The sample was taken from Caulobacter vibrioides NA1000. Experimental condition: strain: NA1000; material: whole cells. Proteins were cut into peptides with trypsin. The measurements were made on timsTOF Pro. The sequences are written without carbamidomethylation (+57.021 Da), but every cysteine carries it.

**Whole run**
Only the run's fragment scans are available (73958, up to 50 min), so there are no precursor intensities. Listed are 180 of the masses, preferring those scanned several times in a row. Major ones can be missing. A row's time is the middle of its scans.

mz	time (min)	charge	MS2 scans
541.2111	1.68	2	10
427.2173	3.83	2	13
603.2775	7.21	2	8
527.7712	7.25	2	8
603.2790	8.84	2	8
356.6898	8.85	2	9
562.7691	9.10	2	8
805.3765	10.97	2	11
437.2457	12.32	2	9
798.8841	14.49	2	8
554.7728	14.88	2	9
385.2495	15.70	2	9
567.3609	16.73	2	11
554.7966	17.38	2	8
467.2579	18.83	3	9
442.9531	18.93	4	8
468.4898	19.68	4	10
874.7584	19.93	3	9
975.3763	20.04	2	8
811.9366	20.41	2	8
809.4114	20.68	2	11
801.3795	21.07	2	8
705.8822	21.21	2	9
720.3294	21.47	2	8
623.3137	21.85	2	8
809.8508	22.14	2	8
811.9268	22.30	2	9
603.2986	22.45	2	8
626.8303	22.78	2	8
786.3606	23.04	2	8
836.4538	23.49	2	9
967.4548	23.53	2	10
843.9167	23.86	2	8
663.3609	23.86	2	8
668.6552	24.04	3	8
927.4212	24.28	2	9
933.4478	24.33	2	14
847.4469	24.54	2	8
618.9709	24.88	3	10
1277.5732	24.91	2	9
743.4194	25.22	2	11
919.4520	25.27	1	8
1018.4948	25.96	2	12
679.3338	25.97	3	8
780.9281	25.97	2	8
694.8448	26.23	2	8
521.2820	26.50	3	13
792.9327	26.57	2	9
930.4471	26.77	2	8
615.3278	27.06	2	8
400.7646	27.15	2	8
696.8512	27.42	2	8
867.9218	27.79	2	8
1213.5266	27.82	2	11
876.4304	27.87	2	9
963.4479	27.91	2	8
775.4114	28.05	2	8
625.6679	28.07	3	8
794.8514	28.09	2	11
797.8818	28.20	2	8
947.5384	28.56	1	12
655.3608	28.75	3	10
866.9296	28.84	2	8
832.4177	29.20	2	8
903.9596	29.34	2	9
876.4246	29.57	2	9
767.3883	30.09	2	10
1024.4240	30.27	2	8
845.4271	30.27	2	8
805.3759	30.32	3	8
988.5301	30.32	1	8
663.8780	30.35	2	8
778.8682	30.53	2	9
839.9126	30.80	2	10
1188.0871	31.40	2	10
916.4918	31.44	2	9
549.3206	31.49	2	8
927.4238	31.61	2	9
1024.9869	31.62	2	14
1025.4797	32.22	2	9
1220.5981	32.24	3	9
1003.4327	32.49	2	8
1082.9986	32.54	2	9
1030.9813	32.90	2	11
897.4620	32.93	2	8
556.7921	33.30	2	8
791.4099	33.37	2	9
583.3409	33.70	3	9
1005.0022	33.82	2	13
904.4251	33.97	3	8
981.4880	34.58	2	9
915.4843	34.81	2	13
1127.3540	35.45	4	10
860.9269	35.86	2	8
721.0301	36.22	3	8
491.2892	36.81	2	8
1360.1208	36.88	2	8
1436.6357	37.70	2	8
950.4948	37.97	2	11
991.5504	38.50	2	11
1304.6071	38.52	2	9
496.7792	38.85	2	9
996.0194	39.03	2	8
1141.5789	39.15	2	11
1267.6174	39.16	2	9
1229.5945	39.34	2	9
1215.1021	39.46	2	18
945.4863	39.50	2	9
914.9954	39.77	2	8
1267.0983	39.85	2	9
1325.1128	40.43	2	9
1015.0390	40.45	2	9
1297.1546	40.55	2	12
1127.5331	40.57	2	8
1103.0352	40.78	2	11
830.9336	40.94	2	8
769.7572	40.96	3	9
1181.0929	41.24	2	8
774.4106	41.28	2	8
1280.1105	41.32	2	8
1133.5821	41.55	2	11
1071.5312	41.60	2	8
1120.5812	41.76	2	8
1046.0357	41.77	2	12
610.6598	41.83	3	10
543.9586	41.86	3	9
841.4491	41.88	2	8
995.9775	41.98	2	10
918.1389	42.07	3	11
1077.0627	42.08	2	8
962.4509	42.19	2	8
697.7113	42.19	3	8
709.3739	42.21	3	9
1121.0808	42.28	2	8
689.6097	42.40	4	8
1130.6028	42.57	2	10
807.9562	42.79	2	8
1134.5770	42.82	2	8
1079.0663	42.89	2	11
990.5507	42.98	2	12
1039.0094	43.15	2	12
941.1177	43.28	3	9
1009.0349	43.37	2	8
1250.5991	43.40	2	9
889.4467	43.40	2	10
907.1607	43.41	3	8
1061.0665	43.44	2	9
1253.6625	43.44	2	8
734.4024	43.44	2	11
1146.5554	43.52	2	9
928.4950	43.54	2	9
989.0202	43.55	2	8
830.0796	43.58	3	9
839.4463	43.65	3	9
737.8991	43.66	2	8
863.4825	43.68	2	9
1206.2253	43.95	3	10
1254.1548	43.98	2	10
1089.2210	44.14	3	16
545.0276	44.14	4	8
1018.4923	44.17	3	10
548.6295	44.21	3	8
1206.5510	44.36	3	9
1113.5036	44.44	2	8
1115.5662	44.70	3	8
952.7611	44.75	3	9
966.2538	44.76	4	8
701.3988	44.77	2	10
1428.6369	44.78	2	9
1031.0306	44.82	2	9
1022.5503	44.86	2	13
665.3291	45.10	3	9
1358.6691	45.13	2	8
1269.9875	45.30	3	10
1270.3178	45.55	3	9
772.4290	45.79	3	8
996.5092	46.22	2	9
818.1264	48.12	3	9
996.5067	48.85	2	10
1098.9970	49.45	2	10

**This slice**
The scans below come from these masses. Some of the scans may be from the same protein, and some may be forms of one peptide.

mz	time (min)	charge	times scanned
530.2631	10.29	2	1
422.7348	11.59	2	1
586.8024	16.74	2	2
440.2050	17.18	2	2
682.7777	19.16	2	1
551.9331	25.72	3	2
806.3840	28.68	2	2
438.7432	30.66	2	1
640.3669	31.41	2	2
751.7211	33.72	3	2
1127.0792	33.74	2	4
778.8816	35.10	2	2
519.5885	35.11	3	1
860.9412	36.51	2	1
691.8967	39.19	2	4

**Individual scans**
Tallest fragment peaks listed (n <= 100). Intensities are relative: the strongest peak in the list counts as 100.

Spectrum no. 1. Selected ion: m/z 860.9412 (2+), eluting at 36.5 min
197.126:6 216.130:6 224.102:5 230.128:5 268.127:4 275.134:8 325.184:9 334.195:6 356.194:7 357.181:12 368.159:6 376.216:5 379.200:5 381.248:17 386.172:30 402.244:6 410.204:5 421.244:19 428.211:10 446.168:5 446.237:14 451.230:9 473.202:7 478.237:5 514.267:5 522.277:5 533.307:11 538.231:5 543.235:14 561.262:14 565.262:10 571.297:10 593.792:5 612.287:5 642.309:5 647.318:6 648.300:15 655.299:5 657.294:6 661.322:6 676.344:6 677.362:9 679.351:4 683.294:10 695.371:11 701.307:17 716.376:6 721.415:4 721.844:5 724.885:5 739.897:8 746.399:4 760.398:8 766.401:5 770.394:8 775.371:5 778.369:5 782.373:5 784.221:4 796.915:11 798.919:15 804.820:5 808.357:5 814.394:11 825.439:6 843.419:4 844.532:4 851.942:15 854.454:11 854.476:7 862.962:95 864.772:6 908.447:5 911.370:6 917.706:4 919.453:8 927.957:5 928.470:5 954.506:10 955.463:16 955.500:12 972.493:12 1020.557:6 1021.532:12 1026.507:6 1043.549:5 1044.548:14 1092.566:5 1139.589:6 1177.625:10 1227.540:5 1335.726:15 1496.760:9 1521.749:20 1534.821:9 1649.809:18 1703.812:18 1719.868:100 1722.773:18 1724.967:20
Identified fragments: 368.16 is b_4-H2O | 386.17 is b_4 | 402.24 is y_3 | 478.24 is y_8^2+ | 565.26 is b_6-NH3 | 571.30 is y_4-NH3 | 677.36 is b_7-H2O | 695.37 is b_7 | 716.38 is y_5 | 766.40 is b_8 | 770.39 is y_6-NH3 | 825.44 is y_15^2+ | 851.94 is parent-H2O^2+ | 955.46 is y_8 | 1026.51 is y_9 | 1139.59 is y_10 | 1335.73 is y_12 | 1534.82 is y_14 | 1649.81 is y_15
Call: ADAQPVLAGQ(-17.03)AQWLNR [possible, 40%]; else ADAQPVLAGQAQ(-17.03)WLNR [unlikely, 20%]; else ADAQPVLAGQAQWLN(-17.03)R [unlikely, 5%]
The fragments leave the site open.

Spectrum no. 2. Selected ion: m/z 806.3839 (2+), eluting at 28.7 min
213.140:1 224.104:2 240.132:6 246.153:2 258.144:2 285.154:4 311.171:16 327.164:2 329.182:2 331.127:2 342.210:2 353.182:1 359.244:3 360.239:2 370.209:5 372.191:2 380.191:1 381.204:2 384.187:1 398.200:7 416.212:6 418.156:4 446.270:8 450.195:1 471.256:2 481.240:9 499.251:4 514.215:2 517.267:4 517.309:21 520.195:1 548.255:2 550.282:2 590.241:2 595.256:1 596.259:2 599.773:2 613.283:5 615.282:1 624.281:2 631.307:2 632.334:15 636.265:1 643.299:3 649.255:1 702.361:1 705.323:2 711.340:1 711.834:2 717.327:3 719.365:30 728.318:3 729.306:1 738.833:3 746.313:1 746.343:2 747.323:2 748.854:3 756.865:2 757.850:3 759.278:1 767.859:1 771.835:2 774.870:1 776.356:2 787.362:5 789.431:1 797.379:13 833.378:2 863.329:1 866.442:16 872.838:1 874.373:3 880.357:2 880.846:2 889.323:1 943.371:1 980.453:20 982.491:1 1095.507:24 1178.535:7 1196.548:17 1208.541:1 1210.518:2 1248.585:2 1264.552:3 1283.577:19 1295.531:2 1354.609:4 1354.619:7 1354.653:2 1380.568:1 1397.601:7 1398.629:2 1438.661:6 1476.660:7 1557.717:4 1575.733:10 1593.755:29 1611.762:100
Identified fragments: 240.13 is b_3-H2O | 246.15 is y_2 | 258.14 is b_3 | 311.17 is b_4-H2O | 329.18 is b_4 | 331.13 is internal TND | 342.21 is y_3-NH3 | 359.24 is y_3 | 398.20 is b_5-H2O | 416.21 is b_5 | 418.16 is internal STND | 446.27 is y_4 | 499.25 is b_6-H2O | 517.27 is b_6 | 517.31 is y_5 | 548.26 is y_10^2+ | 613.28 is b_7-H2O | 631.31 is b_7 | 632.33 is y_6 | 719.37 is y_7 | 728.32 is b_8-H2O | 729.31 is b_8-NH3 | 797.38 is parent-H2O^2+ | 866.44 is y_8 | 1095.51 is y_10 | 1178.54 is y_11-H2O | 1196.55 is y_11 | 1283.58 is y_12 | 1354.62 is y_13 | 1438.66 is y_14-NH3 | 1611.76 is parent
Call: VGTASTNDFSDASLAR [confident, 99%]

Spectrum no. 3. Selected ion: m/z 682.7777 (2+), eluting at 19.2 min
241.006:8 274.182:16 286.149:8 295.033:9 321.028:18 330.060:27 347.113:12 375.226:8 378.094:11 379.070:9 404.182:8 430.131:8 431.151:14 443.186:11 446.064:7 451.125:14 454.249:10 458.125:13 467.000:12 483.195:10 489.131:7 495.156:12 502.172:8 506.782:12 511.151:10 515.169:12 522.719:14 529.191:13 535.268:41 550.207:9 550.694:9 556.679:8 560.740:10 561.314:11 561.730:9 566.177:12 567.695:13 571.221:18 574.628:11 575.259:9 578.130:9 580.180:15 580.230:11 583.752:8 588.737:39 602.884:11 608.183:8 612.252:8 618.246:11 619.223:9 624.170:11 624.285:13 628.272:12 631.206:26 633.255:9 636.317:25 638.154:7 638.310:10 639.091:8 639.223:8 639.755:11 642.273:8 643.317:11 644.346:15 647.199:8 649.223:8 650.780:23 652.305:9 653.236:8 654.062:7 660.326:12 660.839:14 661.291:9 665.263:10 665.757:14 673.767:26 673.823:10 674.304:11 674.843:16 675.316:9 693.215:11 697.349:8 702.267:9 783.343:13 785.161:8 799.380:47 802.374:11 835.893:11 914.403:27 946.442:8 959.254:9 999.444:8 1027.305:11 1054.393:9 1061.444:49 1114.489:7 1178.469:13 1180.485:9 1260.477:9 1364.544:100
Identified fragments: 274.18 is y_2 | 522.72 is y_8-NH3^2+ | 535.27 is y_4 | 566.18 is b_5 | 580.23 is y_9-NH3^2+ | 588.74 is y_9^2+ | 636.32 is y_5 | 650.78 is parent-CH4SO^2+ | 673.77 is parent-H2O^2+ | 799.38 is y_6 | 914.40 is y_7 | 1061.44 is y_8 | 1260.48 is y_10-NH3 | 1364.54 is parent
Call: STDM(+15.99)DYTCTVR [confident, 99%]

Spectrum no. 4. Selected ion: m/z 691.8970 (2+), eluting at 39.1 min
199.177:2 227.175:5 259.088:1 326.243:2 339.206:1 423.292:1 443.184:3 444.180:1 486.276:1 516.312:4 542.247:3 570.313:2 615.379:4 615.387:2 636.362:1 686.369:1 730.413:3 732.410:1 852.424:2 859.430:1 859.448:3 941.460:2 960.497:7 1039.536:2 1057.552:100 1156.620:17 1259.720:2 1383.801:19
Identified fragments: 199.18 is a_2 | 227.18 is b_2 | 326.24 is b_3 | 423.29 is b_4 | 516.31 is y_4 | 542.25 is internal PTEDV | 615.38 is y_5 | 730.41 is y_6 | 859.45 is y_7 | 960.50 is y_8 | 1039.54 is y_9-H2O | 1057.55 is y_9 | 1156.62 is y_10
Call: ILVPTEDVVEIR [confident, 99%]

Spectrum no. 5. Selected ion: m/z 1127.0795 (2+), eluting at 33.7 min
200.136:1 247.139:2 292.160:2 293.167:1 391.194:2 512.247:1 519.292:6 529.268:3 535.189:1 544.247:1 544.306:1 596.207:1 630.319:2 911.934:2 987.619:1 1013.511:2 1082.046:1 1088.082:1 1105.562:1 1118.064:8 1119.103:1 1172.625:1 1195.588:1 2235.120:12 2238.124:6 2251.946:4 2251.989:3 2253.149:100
Identified fragments: 200.14 is a_2 | 391.19 is b_3 | 512.25 is y_4-NH3 | 519.29 is b_4 | 529.27 is y_4 | 630.32 is y_5 | 1013.51 is y_19^2+ | 1118.06 is parent-H2O^2+ | 2253.15 is parent
Call: QVYKPSSTFSAATAAITPEQR [probable, 90%]

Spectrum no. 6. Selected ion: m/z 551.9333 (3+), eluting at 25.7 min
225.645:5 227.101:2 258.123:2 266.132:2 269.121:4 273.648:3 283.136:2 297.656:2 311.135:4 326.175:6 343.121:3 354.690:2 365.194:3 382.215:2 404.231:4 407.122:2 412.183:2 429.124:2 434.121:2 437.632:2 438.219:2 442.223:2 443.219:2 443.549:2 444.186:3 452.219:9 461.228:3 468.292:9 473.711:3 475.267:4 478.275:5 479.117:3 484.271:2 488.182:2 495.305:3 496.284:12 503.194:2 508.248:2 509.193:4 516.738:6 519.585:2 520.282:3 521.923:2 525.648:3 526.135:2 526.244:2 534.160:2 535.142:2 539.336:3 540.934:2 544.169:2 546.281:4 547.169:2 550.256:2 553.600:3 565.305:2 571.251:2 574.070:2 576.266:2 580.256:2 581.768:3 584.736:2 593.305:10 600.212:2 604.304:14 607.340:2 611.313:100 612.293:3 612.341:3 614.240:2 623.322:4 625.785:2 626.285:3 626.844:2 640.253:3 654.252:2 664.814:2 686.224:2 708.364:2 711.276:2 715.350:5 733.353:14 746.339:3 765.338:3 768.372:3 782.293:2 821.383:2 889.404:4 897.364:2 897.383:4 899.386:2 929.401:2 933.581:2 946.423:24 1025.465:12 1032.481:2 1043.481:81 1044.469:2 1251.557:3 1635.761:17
Identified fragments: 258.12 is internal AW | 269.12 is b_2-NH3 | 311.14 is internal PGS(-18.01)S | 354.69 is b_6^2+ | 365.19 is b_3-H2O | 404.23 is y_3 | 452.22 is b_9-H2O^2+ | 461.23 is b_9^2+ | 468.29 is a_4 | 473.71 is y_9^2+ | 475.27 is y_4 | 478.28 is b_4-H2O | 496.28 is b_4 | 516.74 is b_10-H2O^2+ | 571.25 is y_11-NH3^2+ | 593.31 is b_5-H2O | 604.30 is y_5 | 611.31 is b_5 | 625.79 is b_12^2+ | 626.29 is b_12^2+ M+1 | 708.36 is b_6 | 715.35 is y_6-H2O | 733.35 is y_6 | 889.40 is y_8 | 929.40 is y_9-NH3 | 946.42 is y_9 | 1025.47 is y_10-H2O | 1032.48 is b_10-H2O | 1043.48 is y_10
Call: ERPIDPGS(-18.01)SEEAWAK [possible, 45%]; else ERPIDPGSS(-18.01)EEAWAK [possible, 45%]
The fragments leave the site open.

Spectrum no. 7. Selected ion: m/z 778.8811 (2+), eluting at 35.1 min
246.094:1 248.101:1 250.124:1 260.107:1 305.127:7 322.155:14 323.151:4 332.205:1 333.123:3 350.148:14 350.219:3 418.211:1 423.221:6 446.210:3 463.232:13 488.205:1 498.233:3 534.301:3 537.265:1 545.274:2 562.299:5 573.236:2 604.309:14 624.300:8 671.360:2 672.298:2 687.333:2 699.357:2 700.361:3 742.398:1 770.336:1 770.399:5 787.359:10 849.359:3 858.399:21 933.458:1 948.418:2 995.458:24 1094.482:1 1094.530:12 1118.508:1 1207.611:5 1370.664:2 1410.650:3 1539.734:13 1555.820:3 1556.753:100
Identified fragments: 322.16 is a_2 | 350.15 is b_2 | 350.22 is internal IVH | 423.22 is y_3 | 463.23 is b_3 | 498.23 is y_8^2+ | 537.27 is y_4 | 562.30 is b_4 | 604.31 is y_10^2+ | 624.30 is y_5 | 671.36 is a_5 | 699.36 is b_5 | 742.40 is a_6 | 770.34 is y_6-NH3 | 770.40 is b_6 | 787.36 is y_6 | 858.40 is y_7 | 933.46 is b_7 | 995.46 is y_8 | 1094.53 is y_9 | 1207.61 is y_10 | 1370.66 is y_11 | 1410.65 is b_11 | 1556.75 is parent
Call: WYIVHAYSNFEK [confident, 99%]

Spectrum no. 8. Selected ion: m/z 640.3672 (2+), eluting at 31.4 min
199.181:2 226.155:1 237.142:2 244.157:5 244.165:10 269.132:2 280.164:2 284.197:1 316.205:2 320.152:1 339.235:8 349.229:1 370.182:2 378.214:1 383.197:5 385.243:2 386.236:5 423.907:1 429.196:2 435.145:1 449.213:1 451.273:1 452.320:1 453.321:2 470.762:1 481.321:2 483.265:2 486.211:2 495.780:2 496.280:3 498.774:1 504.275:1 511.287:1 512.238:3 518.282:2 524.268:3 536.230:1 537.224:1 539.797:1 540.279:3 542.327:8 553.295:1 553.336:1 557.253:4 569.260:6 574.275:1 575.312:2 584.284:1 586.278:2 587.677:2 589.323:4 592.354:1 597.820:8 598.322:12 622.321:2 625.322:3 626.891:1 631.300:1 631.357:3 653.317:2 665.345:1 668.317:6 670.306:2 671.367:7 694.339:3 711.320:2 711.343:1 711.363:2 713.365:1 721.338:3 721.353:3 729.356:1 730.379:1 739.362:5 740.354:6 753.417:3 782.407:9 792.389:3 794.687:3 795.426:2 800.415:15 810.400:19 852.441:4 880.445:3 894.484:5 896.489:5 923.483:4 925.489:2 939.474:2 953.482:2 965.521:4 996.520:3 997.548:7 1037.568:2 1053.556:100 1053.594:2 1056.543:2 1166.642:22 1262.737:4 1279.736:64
Identified fragments: 199.18 is a_2 | 226.16 is y_2-H2O | 244.17 is y_2 | 284.20 is b_3 | 349.23 is b_4-H2O | 386.24 is y_4 | 429.20 is internal IEEG | 498.77 is y_10^2+ | 518.28 is y_11-H2O^2+ | 542.33 is y_6 | 575.31 is y_12-NH3^2+ | 631.36 is parent-H2O^2+ | 671.37 is y_7 | 782.41 is y_8-H2O | 795.43 is b_8 | 800.42 is y_8 | 894.48 is b_9 | 896.49 is y_9-NH3 | 965.52 is b_10 | 996.52 is y_10 | 1053.56 is y_11 | 1166.64 is y_12
Call: IIGT(-18.01)IEEGVAAPK [probable, 85%]

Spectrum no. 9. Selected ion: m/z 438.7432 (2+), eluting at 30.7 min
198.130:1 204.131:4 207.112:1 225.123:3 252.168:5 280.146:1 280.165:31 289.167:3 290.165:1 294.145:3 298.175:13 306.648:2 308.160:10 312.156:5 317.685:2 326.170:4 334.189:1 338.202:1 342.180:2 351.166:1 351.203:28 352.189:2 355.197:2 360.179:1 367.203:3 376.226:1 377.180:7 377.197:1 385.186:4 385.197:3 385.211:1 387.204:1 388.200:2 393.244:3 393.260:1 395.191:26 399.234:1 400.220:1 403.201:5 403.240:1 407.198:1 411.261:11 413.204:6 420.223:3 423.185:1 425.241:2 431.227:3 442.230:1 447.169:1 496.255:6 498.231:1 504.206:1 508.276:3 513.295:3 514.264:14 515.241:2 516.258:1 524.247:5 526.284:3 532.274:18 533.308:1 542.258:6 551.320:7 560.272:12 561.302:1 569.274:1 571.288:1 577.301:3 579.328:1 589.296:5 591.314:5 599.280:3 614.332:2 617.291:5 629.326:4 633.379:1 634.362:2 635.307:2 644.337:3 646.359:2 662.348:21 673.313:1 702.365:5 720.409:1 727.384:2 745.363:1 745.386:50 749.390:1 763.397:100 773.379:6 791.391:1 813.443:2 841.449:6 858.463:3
Identified fragments: 204.13 is y_2 | 207.11 is b_2-H2O | 225.12 is b_2 | 298.18 is a_3 | 308.16 is b_3-H2O | 317.69 is y_6-H2O^2+ | 326.17 is b_3 | 351.20 is y_3 | 413.20 is internal E(-18.01)TIS | 420.22 is y_4-H2O | 508.28 is b_5-H2O | 526.28 is b_5 | 533.31 is y_5-H2O | 551.32 is y_5 | 634.36 is y_6-H2O | 745.39 is y_7-H2O | 763.40 is y_7
Call: IE(-18.01)TISFGK [possible, 60%]; else IET(-18.01)ISFGK [unlikely, 25%]
The fragments leave the site open.

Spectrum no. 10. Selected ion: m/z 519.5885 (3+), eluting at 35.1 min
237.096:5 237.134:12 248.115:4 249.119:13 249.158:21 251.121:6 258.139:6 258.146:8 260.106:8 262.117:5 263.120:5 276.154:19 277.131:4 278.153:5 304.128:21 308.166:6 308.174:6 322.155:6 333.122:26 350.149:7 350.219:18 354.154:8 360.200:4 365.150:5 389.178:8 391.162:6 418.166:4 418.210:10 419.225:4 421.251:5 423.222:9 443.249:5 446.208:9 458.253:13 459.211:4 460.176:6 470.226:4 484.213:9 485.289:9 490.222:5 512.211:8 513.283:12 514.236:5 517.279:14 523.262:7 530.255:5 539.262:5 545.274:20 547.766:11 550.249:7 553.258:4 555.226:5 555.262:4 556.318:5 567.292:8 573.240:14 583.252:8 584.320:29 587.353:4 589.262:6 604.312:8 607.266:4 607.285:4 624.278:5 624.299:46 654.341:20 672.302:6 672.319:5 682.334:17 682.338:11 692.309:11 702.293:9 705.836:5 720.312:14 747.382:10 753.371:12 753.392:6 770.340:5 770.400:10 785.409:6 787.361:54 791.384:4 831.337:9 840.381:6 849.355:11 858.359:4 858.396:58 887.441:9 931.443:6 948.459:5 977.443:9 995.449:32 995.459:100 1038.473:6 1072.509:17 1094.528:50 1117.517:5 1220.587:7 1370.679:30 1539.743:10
Same neutral mass as scan 7, at another charge and at about the same time. Recurring here: scan 7's y_3, y_5, y_6, y_7, y_8, y_9, y_10^2+ and y_11.
Identified fragments: 258.15 is y_2-H2O | 276.15 is y_2 | 308.17 is internal VHA | 322.16 is a_2 | 350.15 is b_2 | 350.22 is internal IVH | 391.16 is internal NFE | 423.22 is y_3 | 512.21 is internal YSNF | 513.28 is internal YIVH | 539.26 is y_9-NH3^2+ | 547.77 is y_9^2+ | 604.31 is y_10^2+ | 607.27 is y_5-NH3 | 624.30 is y_5 | 705.84 is b_11^2+ | 770.34 is y_6-NH3 | 770.40 is b_6 | 787.36 is y_6 | 840.38 is y_7-H2O | 858.40 is y_7 | 977.44 is y_8-H2O | 995.46 is y_8 | 1094.53 is y_9 | 1117.52 is b_9-NH3 | 1370.68 is y_11
Call: WYIVHAYSNFEK [confident, 99%]

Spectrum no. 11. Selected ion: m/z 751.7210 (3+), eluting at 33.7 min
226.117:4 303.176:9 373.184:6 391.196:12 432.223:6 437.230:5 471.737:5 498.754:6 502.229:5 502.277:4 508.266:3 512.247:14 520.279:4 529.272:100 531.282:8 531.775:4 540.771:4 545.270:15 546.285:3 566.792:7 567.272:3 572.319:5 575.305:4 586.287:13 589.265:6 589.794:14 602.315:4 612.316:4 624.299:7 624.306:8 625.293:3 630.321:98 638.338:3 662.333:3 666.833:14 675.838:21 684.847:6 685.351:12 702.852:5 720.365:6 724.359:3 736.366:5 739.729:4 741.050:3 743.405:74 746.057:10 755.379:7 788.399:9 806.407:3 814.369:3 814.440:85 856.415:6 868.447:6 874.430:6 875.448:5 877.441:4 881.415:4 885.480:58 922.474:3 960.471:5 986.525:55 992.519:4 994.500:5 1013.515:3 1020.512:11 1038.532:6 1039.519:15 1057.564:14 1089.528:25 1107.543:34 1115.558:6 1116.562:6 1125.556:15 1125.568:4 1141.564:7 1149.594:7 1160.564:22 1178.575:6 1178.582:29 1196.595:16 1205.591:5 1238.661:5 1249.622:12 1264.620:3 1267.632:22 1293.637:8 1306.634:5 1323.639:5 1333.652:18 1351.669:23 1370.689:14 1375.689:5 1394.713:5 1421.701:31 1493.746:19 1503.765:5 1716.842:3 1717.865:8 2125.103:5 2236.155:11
The same neutral mass as scan 5, at another charge and at about the same time. Shared peaks include scan 5's b_3, y_4, y_5 and y_19^2+.
Identified fragments: 303.18 is y_2 | 373.18 is b_3-H2O | 391.20 is b_3 | 432.22 is y_3 | 437.23 is b_8-H2O^2+ | 512.25 is y_4-NH3 | 520.28 is y_10-H2O^2+ | 529.27 is y_4 | 589.79 is b_11-H2O^2+ | 612.32 is y_5-H2O | 630.32 is y_5 | 675.84 is b_13-H2O^2+ | 684.85 is b_13^2+ | 720.37 is b_14^2+ | 743.41 is y_6 | 814.44 is y_7 | 868.45 is y_8-NH3 | 874.43 is b_8-NH3 | 885.48 is y_8 | 986.53 is y_9 | 1013.52 is y_19^2+ | 1020.51 is b_9-H2O | 1038.53 is b_9 | 1057.56 is y_10 | 1107.54 is b_10-H2O | 1125.56 is b_10 | 1178.58 is b_11-H2O | 1196.60 is b_11 | 1249.62 is b_12-H2O | 1267.63 is b_12 | 1421.70 is b_14-H2O | 1716.84 is y_17-H2O | 2125.10 is y_20
Call: QVYKPSSTFSAATAAITPEQR [confident, 99%]

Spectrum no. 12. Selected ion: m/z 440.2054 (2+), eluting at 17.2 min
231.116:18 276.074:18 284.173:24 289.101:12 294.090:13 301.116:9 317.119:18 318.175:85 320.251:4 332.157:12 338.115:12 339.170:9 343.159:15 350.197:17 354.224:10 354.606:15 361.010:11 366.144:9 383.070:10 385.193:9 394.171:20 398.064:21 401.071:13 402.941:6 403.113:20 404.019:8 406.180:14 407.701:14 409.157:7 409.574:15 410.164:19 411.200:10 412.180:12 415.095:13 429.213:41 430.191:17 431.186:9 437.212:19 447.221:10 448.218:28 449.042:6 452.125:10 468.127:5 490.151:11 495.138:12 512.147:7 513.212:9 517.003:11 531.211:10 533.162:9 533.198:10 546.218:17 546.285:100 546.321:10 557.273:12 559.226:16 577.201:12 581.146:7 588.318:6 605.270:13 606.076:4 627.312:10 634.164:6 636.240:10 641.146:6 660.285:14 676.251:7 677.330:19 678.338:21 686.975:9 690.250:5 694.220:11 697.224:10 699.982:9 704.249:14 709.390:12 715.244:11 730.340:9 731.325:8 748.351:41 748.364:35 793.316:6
Identified fragments: 301.12 is internal ENG | 318.18 is y_3 | 339.17 is y_6^2+ | 343.16 is internal VEN | 429.21 is y_4-H2O | 430.19 is y_4-NH3 | 447.22 is y_4 | 546.29 is y_5 | 677.33 is y_6 | 731.33 is y_7-NH3 | 748.36 is y_7
Call: MAMVENGK [confident, 99%]

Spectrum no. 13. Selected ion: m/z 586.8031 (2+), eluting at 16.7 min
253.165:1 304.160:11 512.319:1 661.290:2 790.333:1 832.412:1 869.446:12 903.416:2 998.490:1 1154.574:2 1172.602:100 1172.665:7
Identified fragments: 253.17 is b_2-NH3 | 304.16 is y_2 | 512.32 is b_4 | 661.29 is y_6 | 790.33 is y_7 | 869.45 is b_8 | 903.42 is y_8 | 998.49 is b_9 | 1172.60 is parent
Call: IRIEGNADER [confident, 99%]

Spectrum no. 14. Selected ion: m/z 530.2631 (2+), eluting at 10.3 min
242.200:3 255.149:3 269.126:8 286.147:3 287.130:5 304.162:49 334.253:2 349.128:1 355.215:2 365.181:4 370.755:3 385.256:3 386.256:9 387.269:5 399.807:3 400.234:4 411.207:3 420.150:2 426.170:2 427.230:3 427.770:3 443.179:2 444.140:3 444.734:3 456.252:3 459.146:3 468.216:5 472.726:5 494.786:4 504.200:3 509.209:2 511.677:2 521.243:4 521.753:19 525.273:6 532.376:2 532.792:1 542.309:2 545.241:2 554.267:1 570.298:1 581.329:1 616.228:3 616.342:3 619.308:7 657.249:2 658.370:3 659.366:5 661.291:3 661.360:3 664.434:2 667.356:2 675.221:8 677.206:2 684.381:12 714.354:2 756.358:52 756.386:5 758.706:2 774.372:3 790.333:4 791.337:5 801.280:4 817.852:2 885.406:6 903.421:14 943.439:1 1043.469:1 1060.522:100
Compared with scan 13, the neutral mass is about 113.08 Da lighter. Shared peaks include that scan's y_2, y_6, y_7 and y_8. Shifted by that mass: that scan's b_8 to 756.36 (b_7 here), b_9 to 885.41 (b_8 here).
Identified fragments: 242.20 is a_2 | 286.15 is y_2-H2O | 287.13 is y_2-NH3 | 304.16 is y_2 | 456.25 is b_4 | 521.75 is parent-NH3^2+ | 570.30 is b_5 | 661.29 is y_6 | 756.36 is b_7 | 790.33 is y_7 | 885.41 is b_8 | 903.42 is y_8
Call: RIEGNADER [confident, 99%]

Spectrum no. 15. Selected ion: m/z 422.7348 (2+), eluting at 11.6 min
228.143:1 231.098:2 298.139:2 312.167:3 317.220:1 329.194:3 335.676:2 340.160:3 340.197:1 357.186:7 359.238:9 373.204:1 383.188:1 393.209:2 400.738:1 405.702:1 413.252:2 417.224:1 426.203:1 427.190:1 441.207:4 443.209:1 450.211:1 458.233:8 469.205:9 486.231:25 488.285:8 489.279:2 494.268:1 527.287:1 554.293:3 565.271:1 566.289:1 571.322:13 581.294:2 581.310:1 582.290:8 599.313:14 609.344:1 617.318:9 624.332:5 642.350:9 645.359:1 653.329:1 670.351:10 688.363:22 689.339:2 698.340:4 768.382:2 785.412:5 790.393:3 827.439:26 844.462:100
Identified fragments: 228.14 is b_2 | 329.19 is a_3 | 335.68 is b_6^2+ | 340.16 is b_3-NH3 | 357.19 is b_3 | 359.24 is y_3 | 443.21 is internal AEEL | 458.23 is a_4 | 469.21 is b_4-NH3 | 486.23 is b_4 | 488.29 is y_4 | 581.31 is b_5-H2O | 582.29 is b_5-NH3 | 599.31 is b_5 | 617.32 is y_5 | 642.35 is a_6 | 653.33 is b_6-NH3 | 670.35 is b_6 | 688.36 is y_6 | 844.46 is parent
Call: RAEELAR [confident, 99%]

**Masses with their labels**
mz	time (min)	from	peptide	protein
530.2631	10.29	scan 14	RIEGNADER	pal
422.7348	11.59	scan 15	RAEELAR	TldD/PmbA family protein (A0A0H3CB00)
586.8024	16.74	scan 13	IRIEGNADER	pal
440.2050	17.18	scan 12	MAMVENGK	TldD/PmbA family protein (A0A0H3CB00)
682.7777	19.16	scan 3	STDM(+15.99)DYTCTVR	TldD/PmbA family protein (A0A0H3CB00)
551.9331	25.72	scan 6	ERPIDPGS(-18.01)SEEAWAK (site uncertain)	pal
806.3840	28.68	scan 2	VGTASTNDFSDASLAR	TldD/PmbA family protein (A0A0H3CB00)
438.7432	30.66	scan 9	IE(-18.01)TISFGK (site uncertain)	pal
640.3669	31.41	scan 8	IIGT(-18.01)IEEGVAAPK	nusG
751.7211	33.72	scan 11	QVYKPSSTFSAATAAITPEQR	TldD/PmbA family protein (A0A0H3CB00)
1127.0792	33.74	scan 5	QVYKPSSTFSAATAAITPEQR	TldD/PmbA family protein (A0A0H3CB00)
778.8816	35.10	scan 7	WYIVHAYSNFEK	nusG
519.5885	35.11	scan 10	WYIVHAYSNFEK	nusG
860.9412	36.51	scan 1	ADAQPVLAGQ(-17.03)AQWLNR (only a guess)	pal, if the peptide is right
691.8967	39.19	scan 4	ILVPTEDVVEIR	nusG

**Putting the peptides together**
- Scans 2, 3, 5, 11, 12 and 15: 5 peptides of TldD/PmbA family protein (CCNA_02915, A0A0H3CB00). These scans cover residues 65-80, 84-90, 105-125, 168-178 and 301-308 of its 441 residues.
- Scans 4, 7, 8 and 10: 3 peptides of Transcription termination/antitermination protein NusG (nusG, A0A0H3CCY8). These scans cover residues 13-24, 46-57 and 114-126 of its 185 residues.
- Scans 6, 9, 13 and 14: 4 peptides of Peptidoglycan-associated lipoprotein (pal, A0A0H3CC28). These scans cover residues 113-122 and 153-175 of its 188 residues. Scan 1 may belong here too.